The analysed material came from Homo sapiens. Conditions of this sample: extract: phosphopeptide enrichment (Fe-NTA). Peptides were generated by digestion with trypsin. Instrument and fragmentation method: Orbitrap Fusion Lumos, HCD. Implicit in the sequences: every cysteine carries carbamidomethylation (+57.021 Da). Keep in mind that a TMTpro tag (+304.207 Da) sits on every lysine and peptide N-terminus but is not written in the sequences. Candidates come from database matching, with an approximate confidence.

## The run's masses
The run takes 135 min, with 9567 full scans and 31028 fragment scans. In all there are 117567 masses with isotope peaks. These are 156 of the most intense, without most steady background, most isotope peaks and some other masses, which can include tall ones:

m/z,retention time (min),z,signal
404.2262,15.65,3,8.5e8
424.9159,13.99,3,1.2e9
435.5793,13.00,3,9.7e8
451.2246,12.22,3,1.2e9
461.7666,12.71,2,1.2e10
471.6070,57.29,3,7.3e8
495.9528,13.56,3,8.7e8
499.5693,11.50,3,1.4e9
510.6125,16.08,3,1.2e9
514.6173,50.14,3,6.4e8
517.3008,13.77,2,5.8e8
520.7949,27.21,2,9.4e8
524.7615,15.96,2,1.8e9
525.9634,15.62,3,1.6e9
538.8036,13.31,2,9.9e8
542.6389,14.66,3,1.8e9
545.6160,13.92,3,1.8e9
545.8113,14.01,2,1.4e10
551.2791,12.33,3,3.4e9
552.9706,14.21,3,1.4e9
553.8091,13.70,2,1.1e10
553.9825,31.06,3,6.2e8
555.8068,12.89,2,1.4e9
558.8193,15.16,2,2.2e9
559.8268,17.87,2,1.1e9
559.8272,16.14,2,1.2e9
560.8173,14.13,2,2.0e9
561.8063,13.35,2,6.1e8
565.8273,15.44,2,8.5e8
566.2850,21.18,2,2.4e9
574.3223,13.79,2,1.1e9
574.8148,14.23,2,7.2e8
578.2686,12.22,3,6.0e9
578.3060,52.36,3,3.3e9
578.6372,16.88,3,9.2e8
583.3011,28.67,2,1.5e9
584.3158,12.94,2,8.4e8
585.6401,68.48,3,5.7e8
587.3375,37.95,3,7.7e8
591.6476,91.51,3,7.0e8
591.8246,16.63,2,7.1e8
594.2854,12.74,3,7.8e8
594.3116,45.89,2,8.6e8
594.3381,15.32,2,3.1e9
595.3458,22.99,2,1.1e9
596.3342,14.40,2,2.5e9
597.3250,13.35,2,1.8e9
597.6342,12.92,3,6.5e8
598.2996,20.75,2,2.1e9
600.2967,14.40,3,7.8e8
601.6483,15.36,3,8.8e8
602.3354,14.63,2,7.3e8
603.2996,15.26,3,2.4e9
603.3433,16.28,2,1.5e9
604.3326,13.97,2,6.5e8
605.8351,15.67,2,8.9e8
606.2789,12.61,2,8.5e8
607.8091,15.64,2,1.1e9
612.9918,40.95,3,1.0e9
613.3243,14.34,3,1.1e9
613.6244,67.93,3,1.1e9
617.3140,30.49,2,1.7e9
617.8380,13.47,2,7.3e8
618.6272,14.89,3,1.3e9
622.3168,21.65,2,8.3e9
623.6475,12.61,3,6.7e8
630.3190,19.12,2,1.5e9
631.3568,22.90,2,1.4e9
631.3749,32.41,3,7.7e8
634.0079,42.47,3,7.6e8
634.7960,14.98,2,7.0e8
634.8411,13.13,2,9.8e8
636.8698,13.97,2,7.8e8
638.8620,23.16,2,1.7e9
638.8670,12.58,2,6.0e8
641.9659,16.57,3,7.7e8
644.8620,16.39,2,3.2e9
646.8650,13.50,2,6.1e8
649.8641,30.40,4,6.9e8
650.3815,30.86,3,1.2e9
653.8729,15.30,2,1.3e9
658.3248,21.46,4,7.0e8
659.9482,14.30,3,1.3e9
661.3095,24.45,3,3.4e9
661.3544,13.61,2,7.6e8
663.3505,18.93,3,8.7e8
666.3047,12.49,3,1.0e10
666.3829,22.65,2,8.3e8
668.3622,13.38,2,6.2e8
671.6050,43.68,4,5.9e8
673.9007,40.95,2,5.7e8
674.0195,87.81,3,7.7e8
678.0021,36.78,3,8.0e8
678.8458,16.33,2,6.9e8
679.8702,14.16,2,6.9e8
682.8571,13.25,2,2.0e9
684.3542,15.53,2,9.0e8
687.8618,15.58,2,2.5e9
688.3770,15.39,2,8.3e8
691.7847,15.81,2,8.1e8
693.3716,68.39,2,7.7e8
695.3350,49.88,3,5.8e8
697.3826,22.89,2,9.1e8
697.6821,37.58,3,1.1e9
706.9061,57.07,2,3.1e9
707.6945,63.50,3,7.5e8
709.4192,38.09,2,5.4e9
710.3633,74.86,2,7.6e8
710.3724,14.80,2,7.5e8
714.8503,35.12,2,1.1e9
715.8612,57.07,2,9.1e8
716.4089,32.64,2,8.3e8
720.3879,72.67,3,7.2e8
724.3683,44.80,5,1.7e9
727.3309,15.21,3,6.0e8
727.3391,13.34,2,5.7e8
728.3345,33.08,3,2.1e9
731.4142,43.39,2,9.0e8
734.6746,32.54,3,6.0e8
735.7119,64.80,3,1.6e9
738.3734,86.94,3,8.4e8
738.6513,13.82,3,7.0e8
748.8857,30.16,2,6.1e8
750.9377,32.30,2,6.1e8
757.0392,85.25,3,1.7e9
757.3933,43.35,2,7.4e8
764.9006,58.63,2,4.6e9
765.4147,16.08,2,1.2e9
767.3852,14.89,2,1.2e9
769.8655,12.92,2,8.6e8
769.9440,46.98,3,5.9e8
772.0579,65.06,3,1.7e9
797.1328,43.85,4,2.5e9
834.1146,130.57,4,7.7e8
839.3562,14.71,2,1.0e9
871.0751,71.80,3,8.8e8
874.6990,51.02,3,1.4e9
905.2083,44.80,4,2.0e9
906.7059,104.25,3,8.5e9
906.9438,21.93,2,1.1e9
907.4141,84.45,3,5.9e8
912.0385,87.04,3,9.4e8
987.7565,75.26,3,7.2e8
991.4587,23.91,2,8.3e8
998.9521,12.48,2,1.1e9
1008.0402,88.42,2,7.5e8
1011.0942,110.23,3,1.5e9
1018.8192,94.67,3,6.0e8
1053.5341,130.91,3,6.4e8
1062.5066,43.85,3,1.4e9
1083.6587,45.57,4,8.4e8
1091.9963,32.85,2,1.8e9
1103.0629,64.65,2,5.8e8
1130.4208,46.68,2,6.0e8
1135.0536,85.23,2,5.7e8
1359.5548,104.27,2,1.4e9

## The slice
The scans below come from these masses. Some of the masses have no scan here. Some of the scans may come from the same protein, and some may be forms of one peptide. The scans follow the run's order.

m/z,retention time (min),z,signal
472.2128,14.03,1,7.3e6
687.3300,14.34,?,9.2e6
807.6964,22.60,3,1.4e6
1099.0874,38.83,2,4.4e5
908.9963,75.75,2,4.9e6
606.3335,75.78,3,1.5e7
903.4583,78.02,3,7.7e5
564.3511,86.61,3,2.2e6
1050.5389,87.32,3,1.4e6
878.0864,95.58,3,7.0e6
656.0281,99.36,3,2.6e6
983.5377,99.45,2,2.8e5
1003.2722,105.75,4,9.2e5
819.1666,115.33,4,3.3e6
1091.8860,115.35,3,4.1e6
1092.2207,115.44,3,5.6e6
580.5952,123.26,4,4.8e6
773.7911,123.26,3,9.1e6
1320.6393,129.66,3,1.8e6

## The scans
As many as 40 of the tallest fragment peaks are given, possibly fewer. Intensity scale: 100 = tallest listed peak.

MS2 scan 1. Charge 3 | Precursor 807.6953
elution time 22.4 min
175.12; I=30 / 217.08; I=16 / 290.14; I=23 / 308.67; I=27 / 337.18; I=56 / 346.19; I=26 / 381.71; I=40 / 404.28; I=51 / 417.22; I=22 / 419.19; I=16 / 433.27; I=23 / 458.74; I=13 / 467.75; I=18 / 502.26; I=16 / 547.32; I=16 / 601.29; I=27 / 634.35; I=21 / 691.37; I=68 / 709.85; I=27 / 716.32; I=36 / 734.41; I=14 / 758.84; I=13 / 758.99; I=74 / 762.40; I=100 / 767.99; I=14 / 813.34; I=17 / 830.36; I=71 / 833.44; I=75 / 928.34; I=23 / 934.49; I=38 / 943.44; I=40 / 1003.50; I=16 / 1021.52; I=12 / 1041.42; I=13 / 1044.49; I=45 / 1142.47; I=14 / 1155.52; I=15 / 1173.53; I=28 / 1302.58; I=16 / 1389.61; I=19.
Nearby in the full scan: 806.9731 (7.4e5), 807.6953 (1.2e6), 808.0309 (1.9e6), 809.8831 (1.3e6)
Proposed peptides:
#1 QNSGAATSEETLNDS(ph)LEDR (99%)
Source protein: MAX gene-associated protein (MGA, Q8IWI9)
Labelled peaks: y1 = 175.12, y2 = 290.14, y3 = 419.19, y7 = 928.34, y8 = 1041.42, y9 = 1142.47, b1 = 433.27, b2 = 547.32, b3 = 634.35, b4 = 691.37, b5 = 762.40, b6 = 833.44, b7 = 934.49, b8 = 1021.52, y5-H3PO4 = 601.29, y6-H3PO4 = 716.32, y7-H3PO4 = 830.36, y8-H3PO4 = 943.44, y9-H3PO4 = 1044.49, y10-H3PO4 = 1173.53, y11-H3PO4 = 1302.58, y12-H3PO4 = 1389.61, a5 = 734.41, internal SE = 217.08

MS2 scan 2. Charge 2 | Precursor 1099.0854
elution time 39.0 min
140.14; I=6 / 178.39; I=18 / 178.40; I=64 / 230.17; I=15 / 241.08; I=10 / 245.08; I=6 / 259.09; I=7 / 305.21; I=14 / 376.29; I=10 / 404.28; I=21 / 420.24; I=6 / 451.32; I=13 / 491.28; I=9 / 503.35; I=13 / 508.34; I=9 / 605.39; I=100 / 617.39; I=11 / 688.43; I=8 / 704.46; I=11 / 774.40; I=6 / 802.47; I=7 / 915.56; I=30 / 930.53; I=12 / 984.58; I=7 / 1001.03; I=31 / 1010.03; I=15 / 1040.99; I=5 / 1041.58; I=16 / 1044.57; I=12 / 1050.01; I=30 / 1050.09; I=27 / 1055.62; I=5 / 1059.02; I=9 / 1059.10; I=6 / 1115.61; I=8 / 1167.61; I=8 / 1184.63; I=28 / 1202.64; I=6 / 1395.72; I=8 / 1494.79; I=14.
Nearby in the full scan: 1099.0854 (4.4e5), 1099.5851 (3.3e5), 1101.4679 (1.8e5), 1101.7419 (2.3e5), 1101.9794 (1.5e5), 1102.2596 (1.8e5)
Proposed peptides:
#1 VVNANQNAS(ph)PNVPGK (99%)
Source protein: MAX gene-associated protein (MGA, Q8IWI9)
Labelled peaks: y1 = 451.32, y2 = 508.34, y3 = 605.39, y4 = 704.46, y6 = 915.56, b1 = 404.28, b2 = 503.35, b3 = 617.39, b4 = 688.43, b5 = 802.47, b6 = 930.53, b7 = 1044.57, b8 = 1115.61, y7-H3PO4 = 984.58, y8-H3PO4 = 1055.62, b9-H3PO4 = 1184.63, b11-H3PO4 = 1395.72, b12-H3PO4 = 1494.79, a1 = 376.29, prec-H3PO4^2 = 1050.09, intact tag = 305.21

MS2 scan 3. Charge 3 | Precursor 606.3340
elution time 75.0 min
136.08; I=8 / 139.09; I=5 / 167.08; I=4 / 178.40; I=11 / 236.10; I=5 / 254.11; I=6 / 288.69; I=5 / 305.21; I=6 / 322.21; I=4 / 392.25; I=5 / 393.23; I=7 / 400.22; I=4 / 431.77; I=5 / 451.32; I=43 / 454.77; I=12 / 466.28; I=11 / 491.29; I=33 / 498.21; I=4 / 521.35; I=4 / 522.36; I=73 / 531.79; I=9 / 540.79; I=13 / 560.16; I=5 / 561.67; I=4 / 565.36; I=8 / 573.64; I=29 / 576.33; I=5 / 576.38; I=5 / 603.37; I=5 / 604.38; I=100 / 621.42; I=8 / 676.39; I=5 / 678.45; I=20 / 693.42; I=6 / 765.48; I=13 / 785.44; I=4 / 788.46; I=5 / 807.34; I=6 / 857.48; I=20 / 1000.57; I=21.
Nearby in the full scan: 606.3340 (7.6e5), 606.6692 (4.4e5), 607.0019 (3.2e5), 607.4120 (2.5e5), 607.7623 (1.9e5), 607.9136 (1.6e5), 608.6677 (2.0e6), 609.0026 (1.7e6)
Proposed peptides:
#1 WLPSS(ph)PSGVAK (98%)
Source protein: MAX gene-associated protein (MGA, Q8IWI9)
Labelled peaks: y1 = 451.32, y2 = 522.36, y3 = 621.42, y4 = 678.45, y5 = 765.48, y6^2 = 431.77, b1 = 491.29, b2 = 604.38, b4 = 788.46, y7-H3PO4^2 = 466.28, b5-H3PO4 = 857.48, a2 = 576.38, intact tag = 305.21

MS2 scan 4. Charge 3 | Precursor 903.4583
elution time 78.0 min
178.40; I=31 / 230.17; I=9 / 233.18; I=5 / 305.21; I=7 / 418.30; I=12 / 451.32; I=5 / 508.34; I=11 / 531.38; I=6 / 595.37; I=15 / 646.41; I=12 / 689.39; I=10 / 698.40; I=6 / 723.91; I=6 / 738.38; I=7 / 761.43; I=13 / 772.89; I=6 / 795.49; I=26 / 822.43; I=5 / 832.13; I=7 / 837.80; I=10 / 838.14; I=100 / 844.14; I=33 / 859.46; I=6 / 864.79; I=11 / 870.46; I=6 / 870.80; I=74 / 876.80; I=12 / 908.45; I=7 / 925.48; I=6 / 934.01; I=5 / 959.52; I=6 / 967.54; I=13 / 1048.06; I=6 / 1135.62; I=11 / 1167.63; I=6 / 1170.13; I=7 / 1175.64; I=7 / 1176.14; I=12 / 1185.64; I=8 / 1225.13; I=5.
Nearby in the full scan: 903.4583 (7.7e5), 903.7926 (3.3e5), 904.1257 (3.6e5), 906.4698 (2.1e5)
Proposed peptides:
#1 ILDDS(ph)KDS(ph)VGDSLSGK (99%)
Source protein: MAX gene-associated protein (MGA, Q8IWI9)
Labelled peaks: y1 = 451.32, y2 = 508.34, y3 = 595.37, y5 = 795.49, y7 = 967.54, b1 = 418.30, b2 = 531.38, b3 = 646.41, b4 = 761.43, b7^2 = 738.38, y9-H3PO4 = 1135.62, y12-H3PO4^2 = 925.48, b7-H3PO4^2 = 689.39, b8-H3PO4^2 = 772.89, b9-H3PO4^2 = 822.43, b11-H3PO4^2 = 908.45, prec-H3PO4^3 = 870.80, intact tag = 305.21

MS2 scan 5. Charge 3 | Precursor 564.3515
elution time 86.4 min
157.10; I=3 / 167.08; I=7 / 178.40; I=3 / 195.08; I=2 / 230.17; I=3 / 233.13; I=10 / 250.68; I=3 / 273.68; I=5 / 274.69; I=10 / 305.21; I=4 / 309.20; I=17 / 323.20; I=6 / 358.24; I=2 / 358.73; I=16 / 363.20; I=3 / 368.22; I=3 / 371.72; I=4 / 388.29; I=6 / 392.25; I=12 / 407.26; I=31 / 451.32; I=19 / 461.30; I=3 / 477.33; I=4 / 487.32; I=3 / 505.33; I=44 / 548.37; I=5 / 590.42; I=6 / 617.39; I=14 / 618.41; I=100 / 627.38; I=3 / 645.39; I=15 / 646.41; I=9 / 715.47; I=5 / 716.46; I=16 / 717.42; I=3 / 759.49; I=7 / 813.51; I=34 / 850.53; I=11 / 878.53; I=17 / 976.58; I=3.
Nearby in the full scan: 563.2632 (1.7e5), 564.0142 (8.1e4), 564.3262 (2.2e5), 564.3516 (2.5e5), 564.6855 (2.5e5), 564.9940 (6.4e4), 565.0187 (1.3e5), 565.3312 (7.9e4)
Proposed peptides:
#1 SILPYPVS(-h2o)PK (90%)
Source protein: MAX gene-associated protein (MGA, Q8IWI9)
Labelled peaks: y1 = 451.32, y2 = 548.37, y2^2 = 274.69, y3 = 617.39, y3^2 = 309.20, y4 = 716.46, y4^2 = 358.73, y5 = 813.51, y5^2 = 407.26, y6 = 976.58, b1 = 392.25, b2 = 505.33, b3 = 618.41, b4 = 715.47, b5 = 878.53, b2-H2O = 487.32, a2 = 477.33, a3 = 590.42, a5 = 850.53, internal S(-h2o)P = 167.08, internal PVS(-h2o)P = 363.20, intact tag = 305.21

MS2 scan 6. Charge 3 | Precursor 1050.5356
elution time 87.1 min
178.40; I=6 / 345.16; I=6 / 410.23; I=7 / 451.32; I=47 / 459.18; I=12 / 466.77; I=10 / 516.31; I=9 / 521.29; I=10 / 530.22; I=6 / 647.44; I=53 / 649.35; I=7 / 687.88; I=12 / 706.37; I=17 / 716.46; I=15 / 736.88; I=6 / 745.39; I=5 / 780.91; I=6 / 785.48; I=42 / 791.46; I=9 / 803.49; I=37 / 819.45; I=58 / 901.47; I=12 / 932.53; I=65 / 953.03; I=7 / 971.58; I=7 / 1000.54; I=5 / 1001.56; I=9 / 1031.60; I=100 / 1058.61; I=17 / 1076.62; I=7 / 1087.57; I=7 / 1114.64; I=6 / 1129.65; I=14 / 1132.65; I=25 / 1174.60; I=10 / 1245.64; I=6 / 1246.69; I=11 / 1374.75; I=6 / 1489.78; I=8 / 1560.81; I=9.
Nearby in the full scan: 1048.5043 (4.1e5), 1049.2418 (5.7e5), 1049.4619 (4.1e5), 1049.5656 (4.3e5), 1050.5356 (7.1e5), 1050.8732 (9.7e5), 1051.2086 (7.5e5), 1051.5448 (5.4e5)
Proposed peptides:
#1 TDQGILVTNQDACALASSVSS(ph)PVK (98%)
Source protein: MAX gene-associated protein (MGA, Q8IWI9)
Labelled peaks: y1 = 451.32, y3 = 647.44, y5 = 901.47, y6 = 1000.54, y7 = 1087.57, y8 = 1174.60, y9 = 1245.64, b2 = 521.29, b3 = 649.35, b4 = 706.37, b5 = 819.45, b6 = 932.53, b7 = 1031.60, b8 = 1132.65, b9 = 1246.69, b10 = 1374.75, b11 = 1489.78, b12 = 1560.81, y4-H3PO4 = 716.46, y5-H3PO4 = 803.49, y8-H3PO4 = 1076.62, b8-H2O = 1114.64, a5 = 791.46, internal CAL = 345.16, internal TNQD = 459.18

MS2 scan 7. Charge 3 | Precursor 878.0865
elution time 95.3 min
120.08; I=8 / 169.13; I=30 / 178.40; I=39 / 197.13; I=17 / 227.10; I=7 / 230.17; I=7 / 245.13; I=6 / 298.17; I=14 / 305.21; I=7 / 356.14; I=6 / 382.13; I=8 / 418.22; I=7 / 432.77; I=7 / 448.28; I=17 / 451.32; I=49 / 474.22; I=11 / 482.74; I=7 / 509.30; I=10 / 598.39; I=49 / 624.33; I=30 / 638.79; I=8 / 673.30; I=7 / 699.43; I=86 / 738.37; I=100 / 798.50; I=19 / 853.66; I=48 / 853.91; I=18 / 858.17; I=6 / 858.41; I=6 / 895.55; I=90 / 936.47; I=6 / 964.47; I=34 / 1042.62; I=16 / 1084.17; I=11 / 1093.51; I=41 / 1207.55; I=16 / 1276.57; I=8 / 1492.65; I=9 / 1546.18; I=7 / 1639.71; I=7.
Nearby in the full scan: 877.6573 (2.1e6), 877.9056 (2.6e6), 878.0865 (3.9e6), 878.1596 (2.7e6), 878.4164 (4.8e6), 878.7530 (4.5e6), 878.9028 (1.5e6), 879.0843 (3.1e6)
Proposed peptides:
#1 GFDNPEENS(ph)SEFPVTFK (80%)
#2 GFDNPEENSS(ph)EFPVTFK (20%)
Same sequence; the site is what is uncertain.
Source protein: MAX gene-associated protein (MGA, Q8IWI9)
Labelled peaks (top candidate): y1 = 451.32, y2 = 598.39, y3 = 699.43, y4 = 798.50, y5 = 895.55, y5^2 = 448.28, y6 = 1042.62, b2 = 509.30, b3 = 624.33, b4 = 738.37, b6 = 964.47, b7 = 1093.51, b8 = 1207.55, b9-H3PO4 = 1276.57, b11-H3PO4 = 1492.65, b12-H3PO4 = 1639.71, a6 = 936.47, internal PV-CO = 169.13, internal PV = 197.13, internal PE = 227.10, internal FP = 245.13, internal PVT = 298.17, internal PEE = 356.14, imm. F = 120.08, intact tag = 305.21

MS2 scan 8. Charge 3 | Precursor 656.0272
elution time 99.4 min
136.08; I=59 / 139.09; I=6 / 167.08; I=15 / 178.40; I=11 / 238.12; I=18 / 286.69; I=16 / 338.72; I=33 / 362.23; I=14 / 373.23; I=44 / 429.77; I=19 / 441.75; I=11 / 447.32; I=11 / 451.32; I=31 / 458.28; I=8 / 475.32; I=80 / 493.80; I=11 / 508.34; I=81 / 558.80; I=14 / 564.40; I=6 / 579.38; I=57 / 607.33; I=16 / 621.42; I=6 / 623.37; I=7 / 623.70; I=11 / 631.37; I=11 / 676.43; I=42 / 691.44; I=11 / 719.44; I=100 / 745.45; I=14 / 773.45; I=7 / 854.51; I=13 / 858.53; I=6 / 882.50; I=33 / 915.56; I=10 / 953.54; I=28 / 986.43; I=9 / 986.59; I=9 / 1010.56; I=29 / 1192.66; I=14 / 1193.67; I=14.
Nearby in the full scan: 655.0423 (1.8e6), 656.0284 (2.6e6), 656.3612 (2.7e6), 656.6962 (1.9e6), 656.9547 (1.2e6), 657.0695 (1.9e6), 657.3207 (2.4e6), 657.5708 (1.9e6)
Proposed peptides:
#1 GLPFYAGLS(ph)PAGK (99%)
Source protein: MAX gene-associated protein (MGA, Q8IWI9)
Labelled peaks: y1 = 451.32, y2 = 508.34, y3 = 579.38, y4 = 676.43, y4^2 = 338.72, b1 = 362.23, b2 = 475.32, b4 = 719.44, b5 = 882.50, b6 = 953.54, b7 = 1010.56, y5-H3PO4 = 745.45, y5-H3PO4^2 = 373.23, y6-H3PO4 = 858.53, y6-H3PO4^2 = 429.77, y7-H3PO4 = 915.56, y7-H3PO4^2 = 458.28, y8-H3PO4 = 986.59, y8-H3PO4^2 = 493.80, b9-H3PO4 = 1192.66, a2 = 447.32, a4 = 691.44, a5 = 854.51, prec-H3PO4^3 = 623.37, imm. Y = 136.08, prec-H3PO4^3 13C = 623.70, b9-H3PO4 13C = 1193.67

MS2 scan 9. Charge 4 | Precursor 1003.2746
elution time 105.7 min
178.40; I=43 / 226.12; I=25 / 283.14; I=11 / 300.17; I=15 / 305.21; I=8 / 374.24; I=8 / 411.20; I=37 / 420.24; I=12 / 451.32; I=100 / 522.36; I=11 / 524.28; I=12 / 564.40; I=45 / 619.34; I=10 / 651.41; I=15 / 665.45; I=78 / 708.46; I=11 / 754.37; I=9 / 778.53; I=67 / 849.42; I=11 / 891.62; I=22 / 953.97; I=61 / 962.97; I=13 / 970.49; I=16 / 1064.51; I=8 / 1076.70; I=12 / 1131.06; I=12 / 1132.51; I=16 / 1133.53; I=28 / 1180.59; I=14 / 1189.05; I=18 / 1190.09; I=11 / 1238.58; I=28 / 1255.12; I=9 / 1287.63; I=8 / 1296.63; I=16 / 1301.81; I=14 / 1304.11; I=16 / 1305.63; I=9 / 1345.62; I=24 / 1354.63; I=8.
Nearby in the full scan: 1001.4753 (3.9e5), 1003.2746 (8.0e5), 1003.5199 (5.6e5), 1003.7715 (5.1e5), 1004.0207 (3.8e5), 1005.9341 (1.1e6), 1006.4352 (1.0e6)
Proposed peptides:
#1 DQATENTS(ph)PLNTPHTSANLVMTPQGQLLTLK via the M+1 peak (70%)
#2 DQATENTSPLNT(ph)PHTSANLVMTPQGQLLTLK via the M+1 peak (15%)
#3 DQATENTSPLNTPHTS(ph)ANLVMTPQGQLLTLK via the M+1 peak (10%)
Same sequence; the site is what is uncertain.
Source protein: MAX gene-associated protein (MGA, Q8IWI9)
Labelled peaks (top candidate): y1 = 451.32, y2 = 564.40, y3 = 665.45, y4 = 778.53, y5 = 891.62, y7 = 1076.70, y9 = 1301.81, y9^2 = 651.41, b1 = 420.24, b3 = 619.34, b5 = 849.42, b7 = 1064.51, b18^2 = 1132.51, b19^2 = 1189.05, b20^2 = 1238.58, b21^2 = 1304.11, b22^2 = 1354.63, b8-H3PO4 = 1133.53, b21-H3PO4^2 = 1255.12, b22-H3PO4^2 = 1305.63, b22-H2O^2 = 1345.62, internal PQ = 226.12, internal PQG = 283.14, internal PQGQ = 411.20, internal PQGQL = 524.28, intact tag = 305.21

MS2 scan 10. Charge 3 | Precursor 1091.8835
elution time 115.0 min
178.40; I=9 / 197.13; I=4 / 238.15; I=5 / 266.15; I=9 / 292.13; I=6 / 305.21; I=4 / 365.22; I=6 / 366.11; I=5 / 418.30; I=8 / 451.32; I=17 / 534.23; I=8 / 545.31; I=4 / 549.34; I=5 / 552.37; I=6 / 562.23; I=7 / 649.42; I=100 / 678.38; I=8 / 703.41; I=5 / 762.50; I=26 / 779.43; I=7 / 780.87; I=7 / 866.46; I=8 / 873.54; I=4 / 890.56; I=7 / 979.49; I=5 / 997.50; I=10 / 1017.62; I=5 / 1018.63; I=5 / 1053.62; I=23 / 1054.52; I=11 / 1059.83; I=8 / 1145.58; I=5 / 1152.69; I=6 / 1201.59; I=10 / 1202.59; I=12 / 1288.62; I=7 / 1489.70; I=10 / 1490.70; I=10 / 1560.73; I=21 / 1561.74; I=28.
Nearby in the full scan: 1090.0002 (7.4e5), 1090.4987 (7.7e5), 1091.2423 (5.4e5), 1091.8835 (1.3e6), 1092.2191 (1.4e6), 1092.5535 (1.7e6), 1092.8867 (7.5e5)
Proposed peptides:
#1 LMETSMGFSSNAPTS(ph)PVVYQLPTK (90%)
#2 LMETSMGFSSNAPT(ph)SPVVYQLPTK (10%)
Same sequence; the site is what is uncertain.
Source protein: MAX gene-associated protein (MGA, Q8IWI9)
Labelled peaks (top candidate): y1 = 451.32, y2 = 552.37, y3 = 649.42, y4 = 762.50, y5 = 890.56, y6 = 1053.62, y7 = 1152.69, b1 = 418.30, b2 = 549.34, b3 = 678.38, b4 = 779.43, b5 = 866.46, b6 = 997.50, b7 = 1054.52, b8 = 1201.59, b9 = 1288.62, b11 = 1489.70, b12 = 1560.73, y5-NH3 = 873.54, b6-H2O = 979.49, internal PV = 197.13, internal YQ = 292.13, internal PTS(ph) = 366.11, internal PTS(ph)PV = 562.23, intact tag = 305.21, b8 13C = 1202.59, b11 13C = 1490.70, b12 13C = 1561.74

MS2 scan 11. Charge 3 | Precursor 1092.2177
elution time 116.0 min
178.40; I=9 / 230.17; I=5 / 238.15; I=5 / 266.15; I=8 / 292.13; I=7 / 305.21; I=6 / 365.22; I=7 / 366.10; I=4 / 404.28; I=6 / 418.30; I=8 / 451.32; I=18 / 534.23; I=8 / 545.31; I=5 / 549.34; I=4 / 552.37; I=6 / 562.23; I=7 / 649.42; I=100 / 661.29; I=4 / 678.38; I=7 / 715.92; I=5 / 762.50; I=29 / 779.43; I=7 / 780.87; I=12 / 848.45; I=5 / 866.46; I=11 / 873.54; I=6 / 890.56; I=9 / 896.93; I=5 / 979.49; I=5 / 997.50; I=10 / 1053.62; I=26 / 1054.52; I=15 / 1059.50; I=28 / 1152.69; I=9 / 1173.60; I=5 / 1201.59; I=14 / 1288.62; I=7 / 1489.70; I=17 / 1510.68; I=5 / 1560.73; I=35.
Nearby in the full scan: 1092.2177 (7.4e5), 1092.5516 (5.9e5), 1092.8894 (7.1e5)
Proposed peptides:
#1 LMETSMGFSSNAPTS(ph)PVVYQLPTK via the M+1 peak (90%)
#2 LMETSMGFSSNAPT(ph)SPVVYQLPTK via the M+1 peak (10%)
Same sequence; the site is what is uncertain.
Source protein: MAX gene-associated protein (MGA, Q8IWI9)
Labelled peaks (top candidate): y1 = 451.32, y2 = 552.37, y3 = 649.42, y4 = 762.50, y5 = 890.56, y6 = 1053.62, y7 = 1152.69, b1 = 418.30, b2 = 549.34, b3 = 678.38, b4 = 779.43, b5 = 866.46, b6 = 997.50, b7 = 1054.52, b8 = 1201.59, b9 = 1288.62, b11 = 1489.70, b12 = 1560.73, y5-NH3 = 873.54, b5-H2O = 848.45, b6-H2O = 979.49, a8 = 1173.60, internal YQ = 292.13, internal PTS(ph) = 366.10, internal PTS(ph)PV = 562.23, internal PTS(ph)PVV = 661.29, intact tag = 305.21

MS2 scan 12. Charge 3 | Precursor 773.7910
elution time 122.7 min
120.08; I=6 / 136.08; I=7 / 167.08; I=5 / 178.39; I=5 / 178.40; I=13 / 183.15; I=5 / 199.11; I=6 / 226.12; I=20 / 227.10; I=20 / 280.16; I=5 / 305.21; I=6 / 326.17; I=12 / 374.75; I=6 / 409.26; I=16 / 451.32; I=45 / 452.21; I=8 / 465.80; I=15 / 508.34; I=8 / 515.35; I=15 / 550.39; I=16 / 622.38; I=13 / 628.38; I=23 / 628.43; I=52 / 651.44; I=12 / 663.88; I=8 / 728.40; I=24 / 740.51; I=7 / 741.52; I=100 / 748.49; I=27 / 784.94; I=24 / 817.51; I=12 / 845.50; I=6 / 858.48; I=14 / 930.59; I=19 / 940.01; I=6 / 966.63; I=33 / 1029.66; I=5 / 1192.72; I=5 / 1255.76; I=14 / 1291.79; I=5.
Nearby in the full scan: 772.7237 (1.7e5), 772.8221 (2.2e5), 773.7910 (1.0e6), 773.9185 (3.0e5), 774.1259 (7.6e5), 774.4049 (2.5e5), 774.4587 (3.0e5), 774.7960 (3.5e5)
Proposed peptides:
#1 PLLLPQPEVLS(ph)PTVK (99%)
Source protein: MAX gene-associated protein (MGA, Q8IWI9)
Labelled peaks: y1 = 451.32, y2 = 550.39, y3 = 651.44, y4 = 748.49, y4^2 = 374.75, b2 = 515.35, b3 = 628.43, b4 = 741.52, b6 = 966.63, b8 = 1192.72, b9 = 1291.79, y5-H3PO4 = 817.51, y5-H3PO4^2 = 409.26, y6-H3PO4 = 930.59, y6-H3PO4^2 = 465.80, y7-H3PO4 = 1029.66, y9-H3PO4 = 1255.76, y9-H3PO4^2 = 628.38, internal PT = 199.11, internal PQ = 226.12, internal PE = 227.10, internal PEV = 326.17, internal PQPE = 452.21, intact tag = 305.21

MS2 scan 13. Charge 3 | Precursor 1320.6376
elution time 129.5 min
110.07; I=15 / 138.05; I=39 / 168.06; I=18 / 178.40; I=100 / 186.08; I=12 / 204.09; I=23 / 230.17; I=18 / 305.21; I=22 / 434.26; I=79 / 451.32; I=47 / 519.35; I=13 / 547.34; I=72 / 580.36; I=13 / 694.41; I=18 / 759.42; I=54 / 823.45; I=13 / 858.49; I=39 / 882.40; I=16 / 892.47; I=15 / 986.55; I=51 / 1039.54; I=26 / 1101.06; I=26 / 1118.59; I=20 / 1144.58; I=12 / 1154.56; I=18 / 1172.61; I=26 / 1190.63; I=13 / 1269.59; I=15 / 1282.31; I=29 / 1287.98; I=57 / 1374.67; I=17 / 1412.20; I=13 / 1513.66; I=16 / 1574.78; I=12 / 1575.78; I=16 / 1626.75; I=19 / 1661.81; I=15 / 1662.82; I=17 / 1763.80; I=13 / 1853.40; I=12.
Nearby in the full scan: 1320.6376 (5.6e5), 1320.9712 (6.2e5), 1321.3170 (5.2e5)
Proposed peptides:
#1 ELPDVQGESDSISPLLLHLEDDDFS(ph)ENEK via the M+1 peak (99%)
Source protein: MAX gene-associated protein (MGA, Q8IWI9)
Labelled peaks: y1 = 451.32, y2 = 580.36, y3 = 694.41, y4 = 823.45, b1 = 434.26, b2 = 547.34, b4 = 759.42, b5 = 858.49, b6 = 986.55, b8 = 1172.61, b10 = 1374.67, b12 = 1574.78, b13 = 1661.81, y5-H3PO4 = 892.47, y6-H3PO4 = 1039.54, y7-H3PO4 = 1154.56, y8-H3PO4 = 1269.59, y10-H3PO4 = 1513.66, y11-H3PO4 = 1626.75, y12-H3PO4 = 1763.80, y12-H3PO4^2 = 882.40, a2 = 519.35, imm. H = 110.07, intact tag = 305.21, b12 13C = 1575.78, b13 13C = 1662.82

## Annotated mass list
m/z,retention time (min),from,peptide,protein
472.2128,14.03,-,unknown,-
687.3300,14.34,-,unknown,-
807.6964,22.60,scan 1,QNSGAATSEETLNDS(ph)LEDR,MGA
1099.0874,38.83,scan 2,VVNANQNAS(ph)PNVPGK,MGA
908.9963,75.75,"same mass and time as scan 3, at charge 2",WLPSS(ph)PSGVAK,MGA
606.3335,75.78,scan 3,WLPSS(ph)PSGVAK,MGA
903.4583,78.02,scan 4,ILDDS(ph)KDS(ph)VGDSLSGK,MGA
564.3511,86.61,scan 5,SILPYPVS(-h2o)PK,MGA
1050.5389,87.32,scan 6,TDQGILVTNQDACALASSVSS(ph)PVK,MGA
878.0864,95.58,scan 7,GFDNPEENS(ph)SEFPVTFK (site uncertain),MGA
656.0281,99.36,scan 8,GLPFYAGLS(ph)PAGK,MGA
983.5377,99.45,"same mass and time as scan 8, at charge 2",GLPFYAGLS(ph)PAGK,MGA
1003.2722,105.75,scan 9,DQATENTS(ph)PLNTPHTSANLVMTPQGQLLTLK via the M+1 peak (site uncertain),MGA
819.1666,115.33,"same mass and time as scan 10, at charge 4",LMETSMGFSSNAPTS(ph)PVVYQLPTK (site uncertain),MGA
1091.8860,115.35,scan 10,LMETSMGFSSNAPTS(ph)PVVYQLPTK (site uncertain),MGA
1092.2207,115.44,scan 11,LMETSMGFSSNAPTS(ph)PVVYQLPTK via the M+1 peak (site uncertain),MGA
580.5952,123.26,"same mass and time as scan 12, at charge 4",PLLLPQPEVLS(ph)PTVK,MGA
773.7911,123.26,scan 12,PLLLPQPEVLS(ph)PTVK,MGA
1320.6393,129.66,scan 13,ELPDVQGESDSISPLLLHLEDDDFS(ph)ENEK via the M+1 peak,MGA

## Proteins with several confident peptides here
- Scans 1, 2, 3, 4, 5, 6, 7, 8, 9, 10, 11, 12 and 13: 12 peptides of MAX gene-associated protein (MGA, Q8IWI9). These scans cover residues 36-59, 445-455, 565-580, 599-613, 837-860, 917-926, 1185-1199, 1449-1461, 2010-2028, 2119-2135, 2578-2608 and 2886-2914 of its 3065 residues.